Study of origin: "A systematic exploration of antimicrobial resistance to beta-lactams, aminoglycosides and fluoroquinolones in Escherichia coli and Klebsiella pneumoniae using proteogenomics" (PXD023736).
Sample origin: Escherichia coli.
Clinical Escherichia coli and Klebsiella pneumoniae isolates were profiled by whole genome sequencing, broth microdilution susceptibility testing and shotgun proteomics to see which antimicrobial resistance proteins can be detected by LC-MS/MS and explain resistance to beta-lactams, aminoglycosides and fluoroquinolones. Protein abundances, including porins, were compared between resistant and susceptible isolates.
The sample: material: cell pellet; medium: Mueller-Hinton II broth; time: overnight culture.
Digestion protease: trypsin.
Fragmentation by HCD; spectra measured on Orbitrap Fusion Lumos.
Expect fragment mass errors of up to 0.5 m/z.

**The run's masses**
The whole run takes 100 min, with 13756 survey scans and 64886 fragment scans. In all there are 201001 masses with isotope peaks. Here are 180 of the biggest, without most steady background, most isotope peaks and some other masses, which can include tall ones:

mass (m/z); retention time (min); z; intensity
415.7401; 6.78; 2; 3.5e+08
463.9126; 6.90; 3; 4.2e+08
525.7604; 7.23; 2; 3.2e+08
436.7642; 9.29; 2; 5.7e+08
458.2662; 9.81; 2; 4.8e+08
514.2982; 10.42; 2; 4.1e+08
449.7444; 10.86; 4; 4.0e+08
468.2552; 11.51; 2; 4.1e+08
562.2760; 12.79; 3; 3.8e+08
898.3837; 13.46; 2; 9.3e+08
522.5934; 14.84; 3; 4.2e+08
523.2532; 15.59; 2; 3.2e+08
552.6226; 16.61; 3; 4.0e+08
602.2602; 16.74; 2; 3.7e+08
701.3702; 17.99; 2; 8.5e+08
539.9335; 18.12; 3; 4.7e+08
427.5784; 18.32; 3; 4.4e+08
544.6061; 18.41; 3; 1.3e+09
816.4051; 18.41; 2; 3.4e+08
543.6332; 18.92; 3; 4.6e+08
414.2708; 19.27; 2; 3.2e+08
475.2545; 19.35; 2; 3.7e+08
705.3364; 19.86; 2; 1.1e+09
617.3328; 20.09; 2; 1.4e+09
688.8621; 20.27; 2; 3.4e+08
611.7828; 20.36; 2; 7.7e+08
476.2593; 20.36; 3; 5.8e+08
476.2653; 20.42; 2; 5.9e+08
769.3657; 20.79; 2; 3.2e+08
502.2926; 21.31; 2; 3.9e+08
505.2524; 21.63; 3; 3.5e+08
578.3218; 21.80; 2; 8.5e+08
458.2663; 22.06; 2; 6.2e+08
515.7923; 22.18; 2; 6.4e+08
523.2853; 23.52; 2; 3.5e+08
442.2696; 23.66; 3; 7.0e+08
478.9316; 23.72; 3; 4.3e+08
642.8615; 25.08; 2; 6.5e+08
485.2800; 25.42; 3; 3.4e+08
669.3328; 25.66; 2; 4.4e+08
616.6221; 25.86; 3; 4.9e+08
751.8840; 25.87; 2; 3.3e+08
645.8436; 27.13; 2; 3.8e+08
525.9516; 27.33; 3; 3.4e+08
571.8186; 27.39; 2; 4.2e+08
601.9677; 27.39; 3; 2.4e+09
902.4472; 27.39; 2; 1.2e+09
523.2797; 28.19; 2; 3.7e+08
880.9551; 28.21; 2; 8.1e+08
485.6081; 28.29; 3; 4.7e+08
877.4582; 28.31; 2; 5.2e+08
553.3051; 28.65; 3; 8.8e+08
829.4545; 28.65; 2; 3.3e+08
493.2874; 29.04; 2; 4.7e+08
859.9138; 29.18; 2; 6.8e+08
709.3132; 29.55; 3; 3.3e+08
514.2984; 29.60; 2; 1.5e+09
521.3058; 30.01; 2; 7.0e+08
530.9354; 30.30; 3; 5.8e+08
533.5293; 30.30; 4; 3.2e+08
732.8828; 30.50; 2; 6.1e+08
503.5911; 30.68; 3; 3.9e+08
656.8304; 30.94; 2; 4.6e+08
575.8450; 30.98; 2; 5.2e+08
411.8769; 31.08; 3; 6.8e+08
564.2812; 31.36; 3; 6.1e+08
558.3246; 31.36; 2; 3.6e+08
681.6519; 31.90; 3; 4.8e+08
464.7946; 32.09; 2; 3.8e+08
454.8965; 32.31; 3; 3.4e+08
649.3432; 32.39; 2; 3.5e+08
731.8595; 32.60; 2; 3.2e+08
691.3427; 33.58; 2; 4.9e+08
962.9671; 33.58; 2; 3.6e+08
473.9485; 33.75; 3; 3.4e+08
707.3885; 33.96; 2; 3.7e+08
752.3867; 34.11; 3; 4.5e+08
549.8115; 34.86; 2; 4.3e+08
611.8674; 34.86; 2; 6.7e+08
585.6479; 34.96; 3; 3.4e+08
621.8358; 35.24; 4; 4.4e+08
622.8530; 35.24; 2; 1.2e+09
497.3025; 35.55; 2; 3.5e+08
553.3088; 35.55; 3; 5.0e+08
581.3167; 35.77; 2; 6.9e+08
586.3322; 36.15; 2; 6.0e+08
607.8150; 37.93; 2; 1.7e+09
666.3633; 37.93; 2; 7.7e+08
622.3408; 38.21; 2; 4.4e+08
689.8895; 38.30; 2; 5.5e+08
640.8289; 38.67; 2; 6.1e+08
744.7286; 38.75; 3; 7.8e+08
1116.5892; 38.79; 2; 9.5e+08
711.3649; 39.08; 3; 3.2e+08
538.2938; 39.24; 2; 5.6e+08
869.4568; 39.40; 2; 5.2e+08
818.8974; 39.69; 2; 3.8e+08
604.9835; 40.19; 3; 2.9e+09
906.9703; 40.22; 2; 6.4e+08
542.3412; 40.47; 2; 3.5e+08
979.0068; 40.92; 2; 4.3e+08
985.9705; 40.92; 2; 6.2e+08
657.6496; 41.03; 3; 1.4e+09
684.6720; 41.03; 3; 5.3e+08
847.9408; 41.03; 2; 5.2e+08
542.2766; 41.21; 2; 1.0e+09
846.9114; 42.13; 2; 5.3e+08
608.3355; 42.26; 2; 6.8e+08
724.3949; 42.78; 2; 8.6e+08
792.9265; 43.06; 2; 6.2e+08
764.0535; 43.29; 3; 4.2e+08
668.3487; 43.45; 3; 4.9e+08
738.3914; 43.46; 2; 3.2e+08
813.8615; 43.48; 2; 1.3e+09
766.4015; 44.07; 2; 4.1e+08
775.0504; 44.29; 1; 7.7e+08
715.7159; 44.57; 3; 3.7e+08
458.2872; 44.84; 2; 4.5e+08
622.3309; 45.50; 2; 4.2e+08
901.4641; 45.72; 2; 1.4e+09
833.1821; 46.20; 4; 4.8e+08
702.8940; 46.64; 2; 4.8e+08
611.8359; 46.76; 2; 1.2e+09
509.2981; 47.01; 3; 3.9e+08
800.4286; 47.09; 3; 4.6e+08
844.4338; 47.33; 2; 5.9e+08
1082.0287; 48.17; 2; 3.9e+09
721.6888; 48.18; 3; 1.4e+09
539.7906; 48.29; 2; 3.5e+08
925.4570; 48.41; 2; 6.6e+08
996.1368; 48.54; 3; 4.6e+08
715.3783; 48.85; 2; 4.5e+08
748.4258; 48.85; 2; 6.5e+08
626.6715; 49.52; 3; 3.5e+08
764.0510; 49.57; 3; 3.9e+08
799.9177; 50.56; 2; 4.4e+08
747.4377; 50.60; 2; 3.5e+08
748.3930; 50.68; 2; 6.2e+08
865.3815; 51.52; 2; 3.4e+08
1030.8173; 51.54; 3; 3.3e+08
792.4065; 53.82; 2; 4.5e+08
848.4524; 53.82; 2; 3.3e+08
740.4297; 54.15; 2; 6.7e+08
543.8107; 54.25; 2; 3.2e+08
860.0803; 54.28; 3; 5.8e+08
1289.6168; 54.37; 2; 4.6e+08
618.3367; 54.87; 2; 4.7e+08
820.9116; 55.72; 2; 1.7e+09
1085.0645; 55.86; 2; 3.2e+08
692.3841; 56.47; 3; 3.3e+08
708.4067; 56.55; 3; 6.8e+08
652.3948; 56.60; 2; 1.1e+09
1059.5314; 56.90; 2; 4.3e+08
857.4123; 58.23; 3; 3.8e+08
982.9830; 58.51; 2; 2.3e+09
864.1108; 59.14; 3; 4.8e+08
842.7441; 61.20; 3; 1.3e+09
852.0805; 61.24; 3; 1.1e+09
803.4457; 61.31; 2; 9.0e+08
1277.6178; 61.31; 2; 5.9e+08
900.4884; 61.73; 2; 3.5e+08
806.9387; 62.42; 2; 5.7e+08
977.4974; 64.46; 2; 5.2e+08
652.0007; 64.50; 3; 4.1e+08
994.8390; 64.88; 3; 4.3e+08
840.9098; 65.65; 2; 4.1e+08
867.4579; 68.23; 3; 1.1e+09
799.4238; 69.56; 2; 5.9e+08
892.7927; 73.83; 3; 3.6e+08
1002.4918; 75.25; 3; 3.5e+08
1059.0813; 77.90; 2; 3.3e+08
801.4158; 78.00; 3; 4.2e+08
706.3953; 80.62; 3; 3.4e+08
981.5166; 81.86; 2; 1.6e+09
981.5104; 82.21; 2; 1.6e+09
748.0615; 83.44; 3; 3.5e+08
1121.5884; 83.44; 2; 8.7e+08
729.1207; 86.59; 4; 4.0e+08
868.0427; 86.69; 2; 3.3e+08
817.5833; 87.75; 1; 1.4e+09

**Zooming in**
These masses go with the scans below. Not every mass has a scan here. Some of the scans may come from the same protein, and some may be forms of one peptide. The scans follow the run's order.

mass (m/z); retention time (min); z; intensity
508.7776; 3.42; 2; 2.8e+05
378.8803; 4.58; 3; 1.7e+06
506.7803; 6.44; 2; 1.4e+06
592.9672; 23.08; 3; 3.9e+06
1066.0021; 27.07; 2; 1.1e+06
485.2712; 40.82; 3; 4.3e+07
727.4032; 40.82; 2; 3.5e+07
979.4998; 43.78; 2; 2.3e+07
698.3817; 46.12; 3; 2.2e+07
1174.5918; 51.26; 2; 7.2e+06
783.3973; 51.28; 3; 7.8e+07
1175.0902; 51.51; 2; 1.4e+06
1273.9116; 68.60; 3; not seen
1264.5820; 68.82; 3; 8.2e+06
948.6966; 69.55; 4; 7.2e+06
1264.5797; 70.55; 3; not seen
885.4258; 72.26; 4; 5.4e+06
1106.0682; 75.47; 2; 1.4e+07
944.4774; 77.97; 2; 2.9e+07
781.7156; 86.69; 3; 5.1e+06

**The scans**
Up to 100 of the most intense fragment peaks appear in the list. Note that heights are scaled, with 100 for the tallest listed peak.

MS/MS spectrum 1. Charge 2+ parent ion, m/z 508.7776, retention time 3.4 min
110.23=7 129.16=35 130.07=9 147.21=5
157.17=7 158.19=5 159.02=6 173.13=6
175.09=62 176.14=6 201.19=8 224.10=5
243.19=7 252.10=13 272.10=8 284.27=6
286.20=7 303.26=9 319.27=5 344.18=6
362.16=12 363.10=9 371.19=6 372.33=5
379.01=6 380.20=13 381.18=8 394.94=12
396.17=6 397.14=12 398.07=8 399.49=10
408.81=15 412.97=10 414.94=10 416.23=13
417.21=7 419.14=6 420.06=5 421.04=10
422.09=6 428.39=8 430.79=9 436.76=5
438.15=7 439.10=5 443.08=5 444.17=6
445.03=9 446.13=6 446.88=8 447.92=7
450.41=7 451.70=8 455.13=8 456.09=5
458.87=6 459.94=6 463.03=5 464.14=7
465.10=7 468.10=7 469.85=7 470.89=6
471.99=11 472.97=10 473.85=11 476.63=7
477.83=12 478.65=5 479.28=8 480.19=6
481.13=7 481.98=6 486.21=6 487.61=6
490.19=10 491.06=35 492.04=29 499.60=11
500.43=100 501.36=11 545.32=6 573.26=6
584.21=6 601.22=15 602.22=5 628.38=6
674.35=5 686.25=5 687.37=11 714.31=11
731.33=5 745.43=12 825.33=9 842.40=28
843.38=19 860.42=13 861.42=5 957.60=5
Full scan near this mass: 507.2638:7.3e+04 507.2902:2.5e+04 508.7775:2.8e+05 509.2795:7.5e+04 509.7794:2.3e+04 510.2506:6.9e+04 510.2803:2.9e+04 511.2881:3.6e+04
Best candidate: RDAEELKR, 99%
From: Dual-action ribosomal maturation protein DarP (darP, P0A8X1)
Interpreted peaks:
m/z 129.16: a1
m/z 175.09: y1
m/z 272.10: b2
m/z 286.20: y2-17
m/z 303.26: y2
m/z 416.23: y3
m/z 430.79: y7(2+)
m/z 444.17: a4
m/z 455.13: b4-17
m/z 499.60: precursor-18(2+)
m/z 545.32: y4
m/z 573.26: a5
m/z 584.21: b5-17
m/z 601.22: b5
m/z 602.22: b5 isotope
m/z 674.35: y5
m/z 714.31: b6
m/z 745.43: y6
m/z 825.33: b7-17
m/z 842.40: b7
m/z 860.42: y7
m/z 861.42: y7 isotope

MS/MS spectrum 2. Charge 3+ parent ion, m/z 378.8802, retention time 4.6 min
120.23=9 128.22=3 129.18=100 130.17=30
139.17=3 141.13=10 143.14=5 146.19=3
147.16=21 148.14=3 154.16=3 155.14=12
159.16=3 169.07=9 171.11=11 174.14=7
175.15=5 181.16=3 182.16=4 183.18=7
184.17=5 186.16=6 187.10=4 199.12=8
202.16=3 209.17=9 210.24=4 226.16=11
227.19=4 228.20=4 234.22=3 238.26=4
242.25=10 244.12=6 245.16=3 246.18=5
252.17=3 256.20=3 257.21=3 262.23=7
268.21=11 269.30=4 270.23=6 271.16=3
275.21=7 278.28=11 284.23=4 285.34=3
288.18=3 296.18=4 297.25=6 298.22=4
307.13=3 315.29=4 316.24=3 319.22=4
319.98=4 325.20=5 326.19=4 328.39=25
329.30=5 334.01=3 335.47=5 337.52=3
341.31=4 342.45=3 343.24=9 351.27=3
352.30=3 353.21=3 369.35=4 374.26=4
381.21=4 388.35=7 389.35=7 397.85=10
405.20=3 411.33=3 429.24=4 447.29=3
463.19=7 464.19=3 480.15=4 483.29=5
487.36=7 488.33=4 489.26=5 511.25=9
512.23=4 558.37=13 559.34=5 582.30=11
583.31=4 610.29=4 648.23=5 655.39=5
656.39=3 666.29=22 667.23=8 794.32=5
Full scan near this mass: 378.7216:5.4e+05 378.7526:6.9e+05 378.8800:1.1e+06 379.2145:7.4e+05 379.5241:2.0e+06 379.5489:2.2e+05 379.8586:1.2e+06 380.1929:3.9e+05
Best candidate: unassigned

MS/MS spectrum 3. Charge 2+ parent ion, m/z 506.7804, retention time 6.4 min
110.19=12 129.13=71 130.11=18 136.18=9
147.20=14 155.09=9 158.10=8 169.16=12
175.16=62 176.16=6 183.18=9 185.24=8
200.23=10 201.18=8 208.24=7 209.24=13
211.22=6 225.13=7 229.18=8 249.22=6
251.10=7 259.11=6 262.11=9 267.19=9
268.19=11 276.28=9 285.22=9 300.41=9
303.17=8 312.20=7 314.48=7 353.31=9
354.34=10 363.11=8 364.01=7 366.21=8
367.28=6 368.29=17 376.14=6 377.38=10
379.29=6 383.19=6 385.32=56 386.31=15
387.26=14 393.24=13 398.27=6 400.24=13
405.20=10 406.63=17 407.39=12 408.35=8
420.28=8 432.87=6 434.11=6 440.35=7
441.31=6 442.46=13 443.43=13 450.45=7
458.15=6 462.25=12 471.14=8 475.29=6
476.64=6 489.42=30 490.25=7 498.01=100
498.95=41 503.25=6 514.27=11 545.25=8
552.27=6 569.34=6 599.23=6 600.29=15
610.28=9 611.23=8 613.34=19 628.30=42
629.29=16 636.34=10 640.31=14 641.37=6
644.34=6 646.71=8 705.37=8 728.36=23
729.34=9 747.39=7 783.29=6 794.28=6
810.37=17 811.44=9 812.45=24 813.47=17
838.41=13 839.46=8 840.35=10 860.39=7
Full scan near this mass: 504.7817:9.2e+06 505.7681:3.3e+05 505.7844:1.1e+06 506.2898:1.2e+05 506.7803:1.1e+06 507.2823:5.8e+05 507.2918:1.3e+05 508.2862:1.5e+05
Best candidate: QRDVEPIR, 99%
From: Dual-action ribosomal maturation protein DarP (darP, P0A8X1)
Interpreted peaks:
m/z 158.10: y1-17
m/z 175.16: y1
m/z 267.19: b2-18
m/z 268.19: b2-17
m/z 285.22: b2
m/z 383.19: b3-17
m/z 385.32: y3
m/z 386.31: y3 isotope
m/z 400.24: b3
m/z 498.01: precursor-18(2+)
m/z 514.27: y4
m/z 610.28: b5-18
m/z 613.34: y5
m/z 628.30: b5
m/z 629.29: b5 isotope
m/z 728.36: y6
m/z 729.34: y6 isotope
m/z 838.41: b7
m/z 839.46: b7 isotope

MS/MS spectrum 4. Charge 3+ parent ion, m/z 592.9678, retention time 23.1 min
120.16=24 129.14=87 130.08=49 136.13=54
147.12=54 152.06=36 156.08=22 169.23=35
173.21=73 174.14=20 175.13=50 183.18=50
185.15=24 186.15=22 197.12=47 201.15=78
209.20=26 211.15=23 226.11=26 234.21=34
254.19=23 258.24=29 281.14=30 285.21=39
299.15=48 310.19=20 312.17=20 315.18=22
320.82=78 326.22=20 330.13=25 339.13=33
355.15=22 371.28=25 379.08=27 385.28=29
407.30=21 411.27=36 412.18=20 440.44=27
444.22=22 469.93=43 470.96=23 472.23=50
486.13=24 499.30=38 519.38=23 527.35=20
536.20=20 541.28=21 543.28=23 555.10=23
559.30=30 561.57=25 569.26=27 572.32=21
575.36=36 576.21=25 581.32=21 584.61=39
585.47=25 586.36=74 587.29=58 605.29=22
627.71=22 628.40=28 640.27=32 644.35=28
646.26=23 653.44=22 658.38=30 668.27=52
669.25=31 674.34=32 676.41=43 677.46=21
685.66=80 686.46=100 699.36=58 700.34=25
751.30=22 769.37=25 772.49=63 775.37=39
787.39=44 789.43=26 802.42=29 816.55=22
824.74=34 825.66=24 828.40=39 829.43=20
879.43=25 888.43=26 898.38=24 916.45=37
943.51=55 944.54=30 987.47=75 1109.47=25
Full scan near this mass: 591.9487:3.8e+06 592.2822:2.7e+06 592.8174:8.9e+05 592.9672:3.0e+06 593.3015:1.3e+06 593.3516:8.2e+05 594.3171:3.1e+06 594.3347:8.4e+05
Best candidate: GEREPVTEAERVW(kyn)SK, 90%
From: Macrodomain Ori protein (maoP, P0ADN4)
Interpreted peaks:
m/z 129.14: y1-18
m/z 147.12: y1
m/z 234.21: y2
m/z 285.21: b5(2+)
m/z 315.18: a3
m/z 385.28: b7(2+)
m/z 440.44: y7(2+)
m/z 472.23: b4
m/z 569.26: b5
m/z 605.29: y10(2+)
m/z 627.71: b11(2+)
m/z 653.44: y11(2+)
m/z 668.27: b6
m/z 769.37: b7
m/z 772.49: b13(2+)
m/z 879.43: y7
m/z 898.38: b8
m/z 1109.47: y9

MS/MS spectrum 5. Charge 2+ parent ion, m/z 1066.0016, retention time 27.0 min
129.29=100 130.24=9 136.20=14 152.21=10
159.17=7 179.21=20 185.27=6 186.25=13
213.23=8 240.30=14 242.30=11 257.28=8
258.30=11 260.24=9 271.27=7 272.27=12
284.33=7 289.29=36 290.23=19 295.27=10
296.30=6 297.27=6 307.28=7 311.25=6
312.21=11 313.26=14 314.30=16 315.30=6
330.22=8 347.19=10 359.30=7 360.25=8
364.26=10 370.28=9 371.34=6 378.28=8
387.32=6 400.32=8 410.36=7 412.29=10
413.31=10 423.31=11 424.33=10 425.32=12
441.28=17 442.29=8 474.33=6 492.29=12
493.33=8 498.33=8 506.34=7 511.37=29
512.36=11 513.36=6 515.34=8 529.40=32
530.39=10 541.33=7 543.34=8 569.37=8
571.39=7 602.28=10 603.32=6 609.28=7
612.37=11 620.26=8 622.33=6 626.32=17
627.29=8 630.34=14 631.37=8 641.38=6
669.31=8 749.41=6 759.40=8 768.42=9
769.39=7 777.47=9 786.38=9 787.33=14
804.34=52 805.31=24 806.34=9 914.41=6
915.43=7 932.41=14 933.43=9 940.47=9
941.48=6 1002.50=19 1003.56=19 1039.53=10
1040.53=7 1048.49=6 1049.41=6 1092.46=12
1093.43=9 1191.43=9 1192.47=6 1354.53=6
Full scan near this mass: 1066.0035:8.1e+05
Best candidate: TGIKETFYVC(cam)KPSQGAGQC(cam), 99%
From: Galactokinase (galK, P0A6T4)
Interpreted peaks:
m/z 136.20: imm Y
m/z 159.17: b2
m/z 179.21: y1
m/z 272.27: b3
m/z 289.29: y2-18
m/z 307.28: y2
m/z 347.19: y3-17
m/z 364.26: y3
m/z 400.32: b4
m/z 474.33: y5-18
m/z 492.29: y5
m/z 511.37: b5-18
m/z 529.40: b5
m/z 530.39: b5 isotope
m/z 602.28: y6-18 or a6
m/z 612.37: b6-18
m/z 620.26: y6
m/z 630.34: b6
m/z 749.41: a7
m/z 759.40: b7-18
m/z 777.47: b7
m/z 786.38: y8-18
m/z 787.33: y8-17
m/z 804.34: y8
m/z 805.31: y8 isotope
m/z 914.41: y9-18
m/z 915.43: y9-17
m/z 932.41: y9
m/z 933.43: y9 isotope
m/z 940.47: b8
m/z 941.48: b8 isotope
m/z 1039.53: b9
m/z 1040.53: b9 isotope
m/z 1092.46: y10
m/z 1093.43: y10 isotope
m/z 1191.43: y11
m/z 1192.47: y11 isotope
m/z 1354.53: y12

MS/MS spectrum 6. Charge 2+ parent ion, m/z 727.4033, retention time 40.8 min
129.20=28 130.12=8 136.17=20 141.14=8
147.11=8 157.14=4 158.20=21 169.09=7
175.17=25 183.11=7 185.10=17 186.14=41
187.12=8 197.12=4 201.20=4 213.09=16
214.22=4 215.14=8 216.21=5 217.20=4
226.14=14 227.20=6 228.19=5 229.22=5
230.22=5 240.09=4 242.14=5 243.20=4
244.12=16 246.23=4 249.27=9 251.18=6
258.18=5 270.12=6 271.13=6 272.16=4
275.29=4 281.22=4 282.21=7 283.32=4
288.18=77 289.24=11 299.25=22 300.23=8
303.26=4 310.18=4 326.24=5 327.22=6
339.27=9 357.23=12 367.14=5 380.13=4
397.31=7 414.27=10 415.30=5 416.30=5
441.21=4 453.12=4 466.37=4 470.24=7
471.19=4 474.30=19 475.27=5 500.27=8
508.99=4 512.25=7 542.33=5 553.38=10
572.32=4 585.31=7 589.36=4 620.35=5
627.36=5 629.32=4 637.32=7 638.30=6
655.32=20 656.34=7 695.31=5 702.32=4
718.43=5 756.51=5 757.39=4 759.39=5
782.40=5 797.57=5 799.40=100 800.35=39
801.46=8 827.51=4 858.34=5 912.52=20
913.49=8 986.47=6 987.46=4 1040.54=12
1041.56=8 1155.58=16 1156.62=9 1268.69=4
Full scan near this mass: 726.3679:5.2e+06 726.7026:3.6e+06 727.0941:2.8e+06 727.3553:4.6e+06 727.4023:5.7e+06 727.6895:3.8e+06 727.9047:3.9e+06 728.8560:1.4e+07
Best candidate: NALDKIPLDADLR, 99%
From: Dual-action ribosomal maturation protein DarP (darP, P0A8X1)
Interpreted peaks:
m/z 157.14: y1-18
m/z 158.20: a2 or y1-17
m/z 169.09: b2-17
m/z 175.17: y1
m/z 186.14: b2
m/z 281.22: b3-18
m/z 282.21: b3-17
m/z 288.18: y2
m/z 299.25: b3
m/z 414.27: b4
m/z 474.30: y4
m/z 475.27: y4 isotope
m/z 542.33: b5
m/z 572.32: y5-17
m/z 589.36: y5
m/z 627.36: a6
m/z 637.32: b6-18
m/z 655.32: b6
m/z 656.34: b6 isotope
m/z 702.32: y6
m/z 782.40: y7-17
m/z 799.40: y7
m/z 800.35: y7 isotope
m/z 912.52: y8
m/z 913.49: y8 isotope
m/z 1040.54: y9
m/z 1041.56: y9 isotope
m/z 1155.58: y10
m/z 1156.62: y10 isotope
m/z 1268.69: y11

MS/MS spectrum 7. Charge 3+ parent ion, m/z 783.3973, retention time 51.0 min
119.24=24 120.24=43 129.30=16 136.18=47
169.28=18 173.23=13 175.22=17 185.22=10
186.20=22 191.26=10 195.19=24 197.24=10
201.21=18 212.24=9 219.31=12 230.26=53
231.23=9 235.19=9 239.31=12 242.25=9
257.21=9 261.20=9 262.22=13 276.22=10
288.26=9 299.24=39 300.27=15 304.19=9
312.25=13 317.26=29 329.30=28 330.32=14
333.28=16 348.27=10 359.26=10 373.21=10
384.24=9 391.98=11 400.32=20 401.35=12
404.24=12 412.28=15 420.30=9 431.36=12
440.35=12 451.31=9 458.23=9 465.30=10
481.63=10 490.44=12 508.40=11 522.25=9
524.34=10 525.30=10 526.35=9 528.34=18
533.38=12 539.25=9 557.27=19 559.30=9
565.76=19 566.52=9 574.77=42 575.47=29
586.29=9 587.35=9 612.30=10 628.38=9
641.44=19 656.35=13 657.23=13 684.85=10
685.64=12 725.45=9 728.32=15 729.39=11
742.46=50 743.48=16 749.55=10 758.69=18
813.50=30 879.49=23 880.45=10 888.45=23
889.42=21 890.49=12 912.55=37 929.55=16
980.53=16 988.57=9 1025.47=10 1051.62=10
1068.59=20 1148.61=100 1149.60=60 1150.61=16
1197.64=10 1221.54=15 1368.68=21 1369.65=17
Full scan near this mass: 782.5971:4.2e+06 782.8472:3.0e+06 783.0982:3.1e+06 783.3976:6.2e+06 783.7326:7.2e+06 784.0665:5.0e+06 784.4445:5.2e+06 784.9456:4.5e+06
Best candidate: TQSLFANAFGYPATHTIQAPGR, 99%
From: Galactokinase (galK, P0A6T4)
Interpreted peaks:
m/z 120.24: imm F
m/z 136.18: imm Y
m/z 175.22: y1
m/z 230.26: b2
m/z 299.24: b3-18
m/z 312.25: y3-17
m/z 317.26: b3
m/z 329.30: y3
m/z 400.32: y4
m/z 412.28: b4-18
m/z 528.34: y5
m/z 559.30: b5-18
m/z 574.77: y11(2+)
m/z 641.44: y6
m/z 656.35: y12(2+)
m/z 684.85: y13(2+) or b13(2+)
m/z 725.45: y7-17
m/z 742.46: y7
m/z 743.48: y7 isotope
m/z 758.69: y14(2+)
m/z 879.49: y8
m/z 880.45: y8 isotope
m/z 980.53: y9 or b9
m/z 1051.62: y10
m/z 1148.61: y11
m/z 1149.60: y11 isotope
m/z 1368.68: b13 or y13

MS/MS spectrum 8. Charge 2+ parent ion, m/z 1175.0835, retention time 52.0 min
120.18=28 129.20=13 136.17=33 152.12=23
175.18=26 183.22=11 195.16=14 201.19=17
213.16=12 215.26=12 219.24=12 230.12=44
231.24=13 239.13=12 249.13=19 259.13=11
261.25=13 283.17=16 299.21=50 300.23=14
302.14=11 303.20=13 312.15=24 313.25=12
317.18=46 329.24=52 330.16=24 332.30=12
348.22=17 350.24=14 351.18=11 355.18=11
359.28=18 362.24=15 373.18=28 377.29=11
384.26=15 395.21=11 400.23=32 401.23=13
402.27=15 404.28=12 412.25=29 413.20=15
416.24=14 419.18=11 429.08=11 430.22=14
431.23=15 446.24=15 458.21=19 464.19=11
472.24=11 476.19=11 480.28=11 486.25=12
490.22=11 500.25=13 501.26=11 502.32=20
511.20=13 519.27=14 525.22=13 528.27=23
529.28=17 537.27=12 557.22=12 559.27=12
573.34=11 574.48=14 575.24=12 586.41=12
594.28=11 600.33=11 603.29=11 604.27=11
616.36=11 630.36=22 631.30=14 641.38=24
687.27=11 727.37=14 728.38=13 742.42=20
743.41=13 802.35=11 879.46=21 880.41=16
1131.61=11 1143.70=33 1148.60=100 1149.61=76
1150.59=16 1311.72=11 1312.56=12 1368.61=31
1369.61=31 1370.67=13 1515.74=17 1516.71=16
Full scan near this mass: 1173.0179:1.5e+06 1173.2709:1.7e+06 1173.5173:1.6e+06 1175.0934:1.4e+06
Against scan 7, this peptide measures about 0.98 Da heavier. Shared peaks include scan 7's y1, y3, y4, y5, y6, y7, y8 and y11.
Best candidate: TQSLFAN(deam)AFGYPATHTIQAPGR, 85%
From: Galactokinase (galK, P0A6T4)
Interpreted peaks:
m/z 120.18: imm F
m/z 136.17: imm Y
m/z 175.18: y1
m/z 213.16: b2-17
m/z 230.12: b2
m/z 299.21: b3-18
m/z 312.15: y3-17
m/z 317.18: b3
m/z 329.24: y3
m/z 400.23: y4
m/z 402.27: a4
m/z 412.25: b4-18
m/z 430.22: b4
m/z 528.27: y5
m/z 559.27: b5-18
m/z 630.36: b6-18
m/z 641.38: y6
m/z 742.42: y7
m/z 743.41: y7 isotope
m/z 879.46: y8
m/z 1131.61: y11-17
m/z 1148.60: y11
m/z 1149.61: y11 isotope
m/z 1311.72: y12
m/z 1368.61: y13
m/z 1515.74: y14
m/z 1516.71: y14 isotope

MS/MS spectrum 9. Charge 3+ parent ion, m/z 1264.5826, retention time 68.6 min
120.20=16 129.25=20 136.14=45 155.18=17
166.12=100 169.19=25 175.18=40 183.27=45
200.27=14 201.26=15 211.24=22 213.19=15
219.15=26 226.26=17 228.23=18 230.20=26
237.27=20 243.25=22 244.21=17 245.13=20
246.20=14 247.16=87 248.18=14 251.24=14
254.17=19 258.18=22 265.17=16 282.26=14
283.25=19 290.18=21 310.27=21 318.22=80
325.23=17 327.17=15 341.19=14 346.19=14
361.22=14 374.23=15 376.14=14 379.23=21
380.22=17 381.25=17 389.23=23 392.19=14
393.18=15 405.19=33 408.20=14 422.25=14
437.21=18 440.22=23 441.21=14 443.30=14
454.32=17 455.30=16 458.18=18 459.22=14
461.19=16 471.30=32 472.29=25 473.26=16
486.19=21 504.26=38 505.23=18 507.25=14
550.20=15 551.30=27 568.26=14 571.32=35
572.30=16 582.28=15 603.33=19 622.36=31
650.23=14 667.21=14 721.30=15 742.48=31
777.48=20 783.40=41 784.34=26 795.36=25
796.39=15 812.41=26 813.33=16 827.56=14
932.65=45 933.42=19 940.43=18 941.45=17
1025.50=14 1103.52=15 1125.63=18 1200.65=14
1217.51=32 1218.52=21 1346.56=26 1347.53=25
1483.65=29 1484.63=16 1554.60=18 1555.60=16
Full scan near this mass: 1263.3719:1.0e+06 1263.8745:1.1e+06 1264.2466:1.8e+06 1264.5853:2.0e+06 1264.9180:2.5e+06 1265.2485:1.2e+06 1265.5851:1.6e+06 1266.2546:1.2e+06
Best candidate: VM(ox)AADYENQLDEFSLDAPIVAHENYQW(kyn)ANYVR, 90%
From: Galactokinase (galK, P0A6T4)
Interpreted peaks:
m/z 120.20: imm F
m/z 136.14: imm Y
m/z 175.18: y1
m/z 219.15: a2 or y3(2+)
m/z 247.16: b2
m/z 290.18: a3
m/z 318.22: b3
m/z 361.22: a4
m/z 389.23: b4
m/z 437.21: y3
m/z 486.19: b5-18
m/z 504.26: b5
m/z 551.30: y4
m/z 622.36: y5
m/z 667.21: b6
m/z 742.48: y11(2+)
m/z 795.36: y6-17
m/z 812.41: y6
m/z 813.33: y6 isotope
m/z 827.56: y13(2+)
m/z 932.65: y15(2+)
m/z 940.43: y7
m/z 1025.50: y17(2+)
m/z 1103.52: y8
m/z 1125.63: y19(2+)
m/z 1217.51: y9
m/z 1218.52: y9 isotope
m/z 1346.56: y10
m/z 1347.53: y10 isotope
m/z 1483.65: y11
m/z 1484.63: y11 isotope

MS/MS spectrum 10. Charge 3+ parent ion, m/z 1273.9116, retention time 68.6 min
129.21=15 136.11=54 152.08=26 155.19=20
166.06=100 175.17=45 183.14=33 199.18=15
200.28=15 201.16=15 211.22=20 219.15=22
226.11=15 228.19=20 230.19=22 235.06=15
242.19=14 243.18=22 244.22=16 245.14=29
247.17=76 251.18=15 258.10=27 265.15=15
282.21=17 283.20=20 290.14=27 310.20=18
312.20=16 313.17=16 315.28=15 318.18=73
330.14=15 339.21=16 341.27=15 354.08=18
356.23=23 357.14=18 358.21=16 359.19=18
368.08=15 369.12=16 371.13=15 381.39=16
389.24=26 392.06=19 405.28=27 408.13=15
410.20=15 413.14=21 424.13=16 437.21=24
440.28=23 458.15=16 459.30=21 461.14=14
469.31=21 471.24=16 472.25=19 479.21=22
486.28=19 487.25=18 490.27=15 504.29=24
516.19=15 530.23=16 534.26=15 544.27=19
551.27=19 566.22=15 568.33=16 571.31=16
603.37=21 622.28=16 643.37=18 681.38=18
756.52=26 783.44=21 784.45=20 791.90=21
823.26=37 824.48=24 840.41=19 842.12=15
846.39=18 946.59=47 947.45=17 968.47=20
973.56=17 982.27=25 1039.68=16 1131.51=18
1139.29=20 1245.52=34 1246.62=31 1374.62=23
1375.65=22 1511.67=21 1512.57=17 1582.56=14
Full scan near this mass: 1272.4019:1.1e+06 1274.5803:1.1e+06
Against scan 9, the neutral mass is about 27.99 Da heavier. Recurring here: scan 9's b2, b3, b4, b5, y1, y3, y4 and y5. Moved by the same mass: that scan's y6 to 840.41, y7 to 968.47, y8 to 1131.51, y9 to 1245.52, y10 to 1374.62.
Best candidate: VM(ox)AADYENQLDEFSLDAPIVAHENYQW(diox)ANYVR, 90%
From: Galactokinase (galK, P0A6T4)
Interpreted peaks:
m/z 136.11: imm Y
m/z 175.17: y1
m/z 219.15: a2 or y3(2+)
m/z 247.17: b2
m/z 290.14: a3
m/z 318.18: b3
m/z 389.24: b4
m/z 437.21: y3
m/z 486.28: b5-18
m/z 504.29: b5
m/z 534.26: y4-17
m/z 551.27: y4
m/z 622.28: y5
m/z 756.52: y11(2+)
m/z 791.90: y12(2+)
m/z 840.41: y6
m/z 946.59: y15(2+)
m/z 968.47: y7
m/z 982.27: y16(2+)
m/z 1039.68: y17(2+)
m/z 1131.51: y8
m/z 1245.52: y9
m/z 1246.62: y9 isotope
m/z 1374.62: y10
m/z 1375.65: y10 isotope
m/z 1511.67: y11
m/z 1512.57: y11 isotope

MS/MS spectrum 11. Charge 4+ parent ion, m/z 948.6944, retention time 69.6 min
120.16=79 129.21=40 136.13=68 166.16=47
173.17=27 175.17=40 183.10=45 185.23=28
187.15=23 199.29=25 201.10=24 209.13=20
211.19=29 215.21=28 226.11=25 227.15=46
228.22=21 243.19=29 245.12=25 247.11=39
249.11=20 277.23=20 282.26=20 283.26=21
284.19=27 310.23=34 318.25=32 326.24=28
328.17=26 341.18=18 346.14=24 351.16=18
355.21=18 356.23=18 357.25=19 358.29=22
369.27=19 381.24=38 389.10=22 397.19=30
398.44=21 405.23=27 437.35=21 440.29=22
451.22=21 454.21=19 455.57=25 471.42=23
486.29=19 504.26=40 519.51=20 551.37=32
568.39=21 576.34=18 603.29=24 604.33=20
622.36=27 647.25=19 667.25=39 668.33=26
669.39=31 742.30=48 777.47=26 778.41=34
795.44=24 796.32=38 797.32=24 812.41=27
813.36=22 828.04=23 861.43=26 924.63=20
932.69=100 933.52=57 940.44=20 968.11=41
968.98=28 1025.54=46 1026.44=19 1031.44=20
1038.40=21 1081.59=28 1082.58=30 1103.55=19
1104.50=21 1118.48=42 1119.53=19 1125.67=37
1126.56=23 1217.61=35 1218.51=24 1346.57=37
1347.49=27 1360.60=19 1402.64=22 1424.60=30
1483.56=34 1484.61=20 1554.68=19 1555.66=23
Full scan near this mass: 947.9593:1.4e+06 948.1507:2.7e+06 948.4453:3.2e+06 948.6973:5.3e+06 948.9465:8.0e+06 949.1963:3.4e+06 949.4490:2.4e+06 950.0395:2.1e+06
The same neutral mass as scan 9, at another charge. Shared peaks include scan 9's y8, y9, y10, y11, y11(2+), y15(2+), y17(2+) and y19(2+).
Best candidate: VM(ox)AADYENQLDEFSLDAPIVAHENYQW(kyn)ANYVR, 90%
From: Galactokinase (galK, P0A6T4)
Interpreted peaks:
m/z 120.16: imm F
m/z 136.13: imm Y
m/z 175.17: y1
m/z 247.11: b2
m/z 318.25: b3
m/z 389.10: b4
m/z 437.35: y3
m/z 486.29: b5-18
m/z 504.26: b5
m/z 551.37: y4
m/z 622.36: y5
m/z 667.25: b6
m/z 742.30: y11(2+)
m/z 796.32: b7
m/z 797.32: b7 isotope
m/z 812.41: y6
m/z 932.69: y15(2+)
m/z 940.44: y7
m/z 968.11: y16(2+)
m/z 1025.54: y17(2+)
m/z 1038.40: b9
m/z 1103.55: y8
m/z 1125.67: y19(2+)
m/z 1217.61: y9
m/z 1218.51: y9 isotope
m/z 1346.57: y10
m/z 1347.49: y10 isotope
m/z 1483.56: y11
m/z 1484.61: y11 isotope
m/z 1554.68: y12
m/z 1555.66: y12 isotope

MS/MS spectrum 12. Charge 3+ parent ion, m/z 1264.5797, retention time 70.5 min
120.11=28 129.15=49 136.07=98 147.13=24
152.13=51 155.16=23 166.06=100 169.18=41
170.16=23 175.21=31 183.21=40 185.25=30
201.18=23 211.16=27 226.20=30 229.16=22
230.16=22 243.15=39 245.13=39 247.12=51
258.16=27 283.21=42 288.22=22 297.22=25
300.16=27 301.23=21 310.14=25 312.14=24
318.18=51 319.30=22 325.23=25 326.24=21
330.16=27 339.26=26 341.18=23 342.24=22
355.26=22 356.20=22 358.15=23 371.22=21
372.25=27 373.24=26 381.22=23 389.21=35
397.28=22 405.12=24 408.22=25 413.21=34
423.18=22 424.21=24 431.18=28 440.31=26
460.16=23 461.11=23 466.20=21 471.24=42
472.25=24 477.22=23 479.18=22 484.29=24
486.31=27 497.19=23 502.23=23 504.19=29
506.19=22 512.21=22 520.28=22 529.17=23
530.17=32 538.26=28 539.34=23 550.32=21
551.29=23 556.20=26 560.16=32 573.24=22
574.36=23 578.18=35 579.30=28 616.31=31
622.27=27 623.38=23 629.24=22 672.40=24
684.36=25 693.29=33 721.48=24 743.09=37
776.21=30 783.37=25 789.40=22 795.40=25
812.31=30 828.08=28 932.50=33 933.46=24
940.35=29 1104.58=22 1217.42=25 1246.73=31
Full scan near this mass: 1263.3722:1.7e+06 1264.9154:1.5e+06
Best candidate: VM(ox)AADYENQLDEFSLDAPIVAHENYQW(kyn)ANYVR, 40%
From: Galactokinase (galK, P0A6T4), if the peptide is right
Interpreted peaks:
m/z 120.11: imm F
m/z 136.07: imm Y
m/z 175.21: y1
m/z 229.16: b2-18
m/z 247.12: b2
m/z 300.16: b3-18
m/z 318.18: b3
m/z 371.22: b4-18
m/z 389.21: b4
m/z 486.31: b5-18
m/z 504.19: b5
m/z 551.29: y4
m/z 622.27: y5
m/z 795.40: y6-17
m/z 812.31: y6
m/z 932.50: y15(2+)
m/z 940.35: y7
m/z 1217.42: y9

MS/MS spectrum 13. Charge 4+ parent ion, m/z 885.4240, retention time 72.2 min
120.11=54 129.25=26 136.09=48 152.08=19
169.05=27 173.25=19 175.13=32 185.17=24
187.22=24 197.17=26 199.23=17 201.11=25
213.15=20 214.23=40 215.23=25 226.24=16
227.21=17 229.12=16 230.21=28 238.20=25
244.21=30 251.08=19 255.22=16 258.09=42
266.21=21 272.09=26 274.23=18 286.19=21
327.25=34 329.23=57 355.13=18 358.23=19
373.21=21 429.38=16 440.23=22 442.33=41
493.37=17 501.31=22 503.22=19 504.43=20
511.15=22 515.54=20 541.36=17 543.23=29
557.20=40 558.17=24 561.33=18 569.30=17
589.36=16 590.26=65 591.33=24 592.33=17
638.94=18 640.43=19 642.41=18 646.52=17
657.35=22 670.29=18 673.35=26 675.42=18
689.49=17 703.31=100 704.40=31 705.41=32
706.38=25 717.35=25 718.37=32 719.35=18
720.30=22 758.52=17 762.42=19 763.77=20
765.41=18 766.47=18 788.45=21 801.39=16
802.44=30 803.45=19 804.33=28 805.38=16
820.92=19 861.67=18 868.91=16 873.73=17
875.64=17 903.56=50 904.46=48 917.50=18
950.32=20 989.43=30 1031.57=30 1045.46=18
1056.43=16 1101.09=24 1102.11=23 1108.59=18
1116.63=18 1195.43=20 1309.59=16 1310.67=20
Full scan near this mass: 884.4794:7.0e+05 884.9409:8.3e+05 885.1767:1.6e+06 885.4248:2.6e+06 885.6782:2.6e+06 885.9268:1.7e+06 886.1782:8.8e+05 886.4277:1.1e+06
Best candidate: VNLIGEHTDYNDGFVLPC(cam)AIDYQTVISC(cam)APR isolated at M+1, 80%; alternatively VNLIGEHTDYN(deam)DGFVLPC(cam)AIDYQTVISC(cam)APR, 5%
From: Galactokinase (galK, P0A6T4)
Interpreted peaks (first sequence):
m/z 120.11: imm F
m/z 136.09: imm Y
m/z 175.13: y1
m/z 214.23: b2
m/z 255.22: y2-17
m/z 272.09: y2
m/z 327.25: b3
m/z 440.23: b4
m/z 503.22: y4
m/z 590.26: y5
m/z 591.33: y5 isotope
m/z 703.31: y6
m/z 704.40: y6 isotope
m/z 788.45: b14(2+)
m/z 802.44: y7
m/z 803.45: y7 isotope
m/z 903.56: y8
m/z 1031.57: y9
m/z 1309.59: y11

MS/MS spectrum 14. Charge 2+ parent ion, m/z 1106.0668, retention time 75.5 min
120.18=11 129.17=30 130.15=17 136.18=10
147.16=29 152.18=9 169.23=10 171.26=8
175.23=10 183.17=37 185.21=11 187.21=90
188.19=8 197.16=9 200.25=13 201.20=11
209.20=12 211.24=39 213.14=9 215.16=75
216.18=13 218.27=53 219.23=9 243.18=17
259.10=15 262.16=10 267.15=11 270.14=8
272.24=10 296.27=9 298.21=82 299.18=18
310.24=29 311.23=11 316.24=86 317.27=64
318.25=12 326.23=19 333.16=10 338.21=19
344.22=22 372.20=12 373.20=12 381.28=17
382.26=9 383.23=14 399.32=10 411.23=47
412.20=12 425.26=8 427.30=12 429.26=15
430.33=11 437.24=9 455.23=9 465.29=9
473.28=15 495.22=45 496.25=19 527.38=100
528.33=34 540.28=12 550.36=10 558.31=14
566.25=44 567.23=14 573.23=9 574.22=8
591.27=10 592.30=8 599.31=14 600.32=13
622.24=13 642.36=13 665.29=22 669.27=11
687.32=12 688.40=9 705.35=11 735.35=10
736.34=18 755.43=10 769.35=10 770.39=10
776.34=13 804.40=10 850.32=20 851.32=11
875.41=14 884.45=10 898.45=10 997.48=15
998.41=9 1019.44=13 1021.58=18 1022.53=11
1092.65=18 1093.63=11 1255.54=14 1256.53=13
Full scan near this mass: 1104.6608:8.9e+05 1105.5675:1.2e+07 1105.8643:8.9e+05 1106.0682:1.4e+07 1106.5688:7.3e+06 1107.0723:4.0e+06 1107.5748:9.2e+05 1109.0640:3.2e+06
Best candidate: DVTIEEFNAVAHELDPIVAK isolated at M+1, 80%; alternatively DVTIEEFN(deam)AVAHELDPIVAK, 5%
A deamidated peptide is hard to tell from a heavier isotope of the unmodified one.
From: Galactokinase (galK, P0A6T4)
Interpreted peaks (first sequence):
m/z 120.18: imm F
m/z 129.17: y1-18
m/z 147.16: y1
m/z 187.21: a2
m/z 197.16: b2-18
m/z 215.16: b2
m/z 218.27: y2
m/z 298.21: b3-18
m/z 316.24: b3
m/z 317.27: y3
m/z 411.23: b4-18
m/z 412.20: b4-18 isotope
m/z 429.26: b4
m/z 430.33: y4
m/z 527.38: y5
m/z 528.33: y5 isotope
m/z 540.28: b5-18
m/z 558.31: b5
m/z 642.36: y6
m/z 669.27: b6-18
m/z 687.32: b6
m/z 755.43: y7
m/z 884.45: y8
m/z 1019.44: b9
m/z 1021.58: y9
m/z 1022.53: y9 isotope
m/z 1092.65: y10
m/z 1093.63: y10 isotope

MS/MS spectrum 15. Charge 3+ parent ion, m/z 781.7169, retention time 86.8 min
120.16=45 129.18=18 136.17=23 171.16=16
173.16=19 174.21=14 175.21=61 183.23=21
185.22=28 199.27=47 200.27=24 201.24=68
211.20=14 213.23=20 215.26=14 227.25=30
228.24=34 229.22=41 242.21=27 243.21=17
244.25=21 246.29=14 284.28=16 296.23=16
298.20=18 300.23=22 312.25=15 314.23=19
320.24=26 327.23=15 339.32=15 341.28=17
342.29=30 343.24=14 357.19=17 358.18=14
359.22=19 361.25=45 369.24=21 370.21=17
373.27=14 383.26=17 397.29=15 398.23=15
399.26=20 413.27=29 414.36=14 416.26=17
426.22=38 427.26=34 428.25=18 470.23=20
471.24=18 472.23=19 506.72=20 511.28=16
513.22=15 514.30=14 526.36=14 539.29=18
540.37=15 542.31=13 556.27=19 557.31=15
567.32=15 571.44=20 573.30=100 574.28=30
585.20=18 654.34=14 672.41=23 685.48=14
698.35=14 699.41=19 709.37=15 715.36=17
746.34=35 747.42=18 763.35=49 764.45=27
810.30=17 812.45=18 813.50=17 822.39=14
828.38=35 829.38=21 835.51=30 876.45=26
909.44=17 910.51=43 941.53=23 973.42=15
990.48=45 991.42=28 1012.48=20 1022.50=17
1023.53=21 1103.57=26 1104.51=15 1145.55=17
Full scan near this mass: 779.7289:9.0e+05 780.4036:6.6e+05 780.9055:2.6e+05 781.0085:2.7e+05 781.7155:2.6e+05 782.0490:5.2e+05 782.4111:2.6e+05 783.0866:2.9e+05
Best candidate: LIDQGDDAIAEVLNLW(kyn)PDADR, 90%
From: Dual-action ribosomal maturation protein DarP (darP, P0A8X1)
Interpreted peaks:
m/z 175.21: y1
m/z 199.27: a2
m/z 227.25: b2
m/z 314.23: a3
m/z 342.29: b3
m/z 361.25: y3
m/z 470.23: b4
m/z 506.72: b10(2+)
m/z 556.27: y5-17
m/z 571.44: b11(2+)
m/z 573.30: y5
m/z 574.28: y5 isotope
m/z 746.34: y6-17
m/z 747.42: y6-17 isotope
m/z 763.35: y6
m/z 764.45: y6 isotope
m/z 828.38: b8
m/z 829.38: b8 isotope
m/z 876.45: y7
m/z 941.53: b9
m/z 990.48: y8
m/z 991.42: y8 isotope
m/z 1012.48: b10
m/z 1103.57: y9
m/z 1104.51: y9 isotope

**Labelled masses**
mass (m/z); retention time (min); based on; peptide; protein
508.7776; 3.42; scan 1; RDAEELKR; darP
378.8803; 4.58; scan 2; no label; -
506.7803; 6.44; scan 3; QRDVEPIR; darP
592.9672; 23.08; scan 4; GEREPVTEAERVW(kyn)SK; maoP
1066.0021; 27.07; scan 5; TGIKETFYVC(cam)KPSQGAGQC(cam); galK
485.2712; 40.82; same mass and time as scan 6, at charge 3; NALDKIPLDADLR; darP
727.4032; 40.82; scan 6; NALDKIPLDADLR; darP
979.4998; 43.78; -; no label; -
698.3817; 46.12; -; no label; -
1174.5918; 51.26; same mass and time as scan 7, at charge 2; TQSLFANAFGYPATHTIQAPGR; galK
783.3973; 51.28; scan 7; TQSLFANAFGYPATHTIQAPGR; galK
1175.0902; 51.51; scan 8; TQSLFAN(deam)AFGYPATHTIQAPGR; galK
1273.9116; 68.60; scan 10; VM(ox)AADYENQLDEFSLDAPIVAHENYQW(diox)ANYVR; galK
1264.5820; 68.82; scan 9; VM(ox)AADYENQLDEFSLDAPIVAHENYQW(kyn)ANYVR; galK
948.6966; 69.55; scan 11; VM(ox)AADYENQLDEFSLDAPIVAHENYQW(kyn)ANYVR; galK
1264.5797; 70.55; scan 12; VM(ox)AADYENQLDEFSLDAPIVAHENYQW(kyn)ANYVR (only a guess); galK, if the peptide is right
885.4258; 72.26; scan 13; VNLIGEHTDYNDGFVLPC(cam)AIDYQTVISC(cam)APR isolated at M+1 (modification uncertain); galK
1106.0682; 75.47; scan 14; DVTIEEFNAVAHELDPIVAK isolated at M+1 (uncertain); galK
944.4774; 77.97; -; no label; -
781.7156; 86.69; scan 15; LIDQGDDAIAEVLNLW(kyn)PDADR; darP

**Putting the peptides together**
- Scans 1, 3, 6 and 15: 4 peptides of Dual-action ribosomal maturation protein DarP (darP, P0A8X1). These scans cover residues 34-41, 52-64, 91-98 and 125-145 of its 183 residues.
- Scans 5, 7, 8, 9, 10, 11, 13 and 14: 5 peptides of Galactokinase (galK, P0A6T4). These scans cover residues 7-59, 66-97, 244-263 and 364-382 of its 382 residues. Scan 12 may belong here too.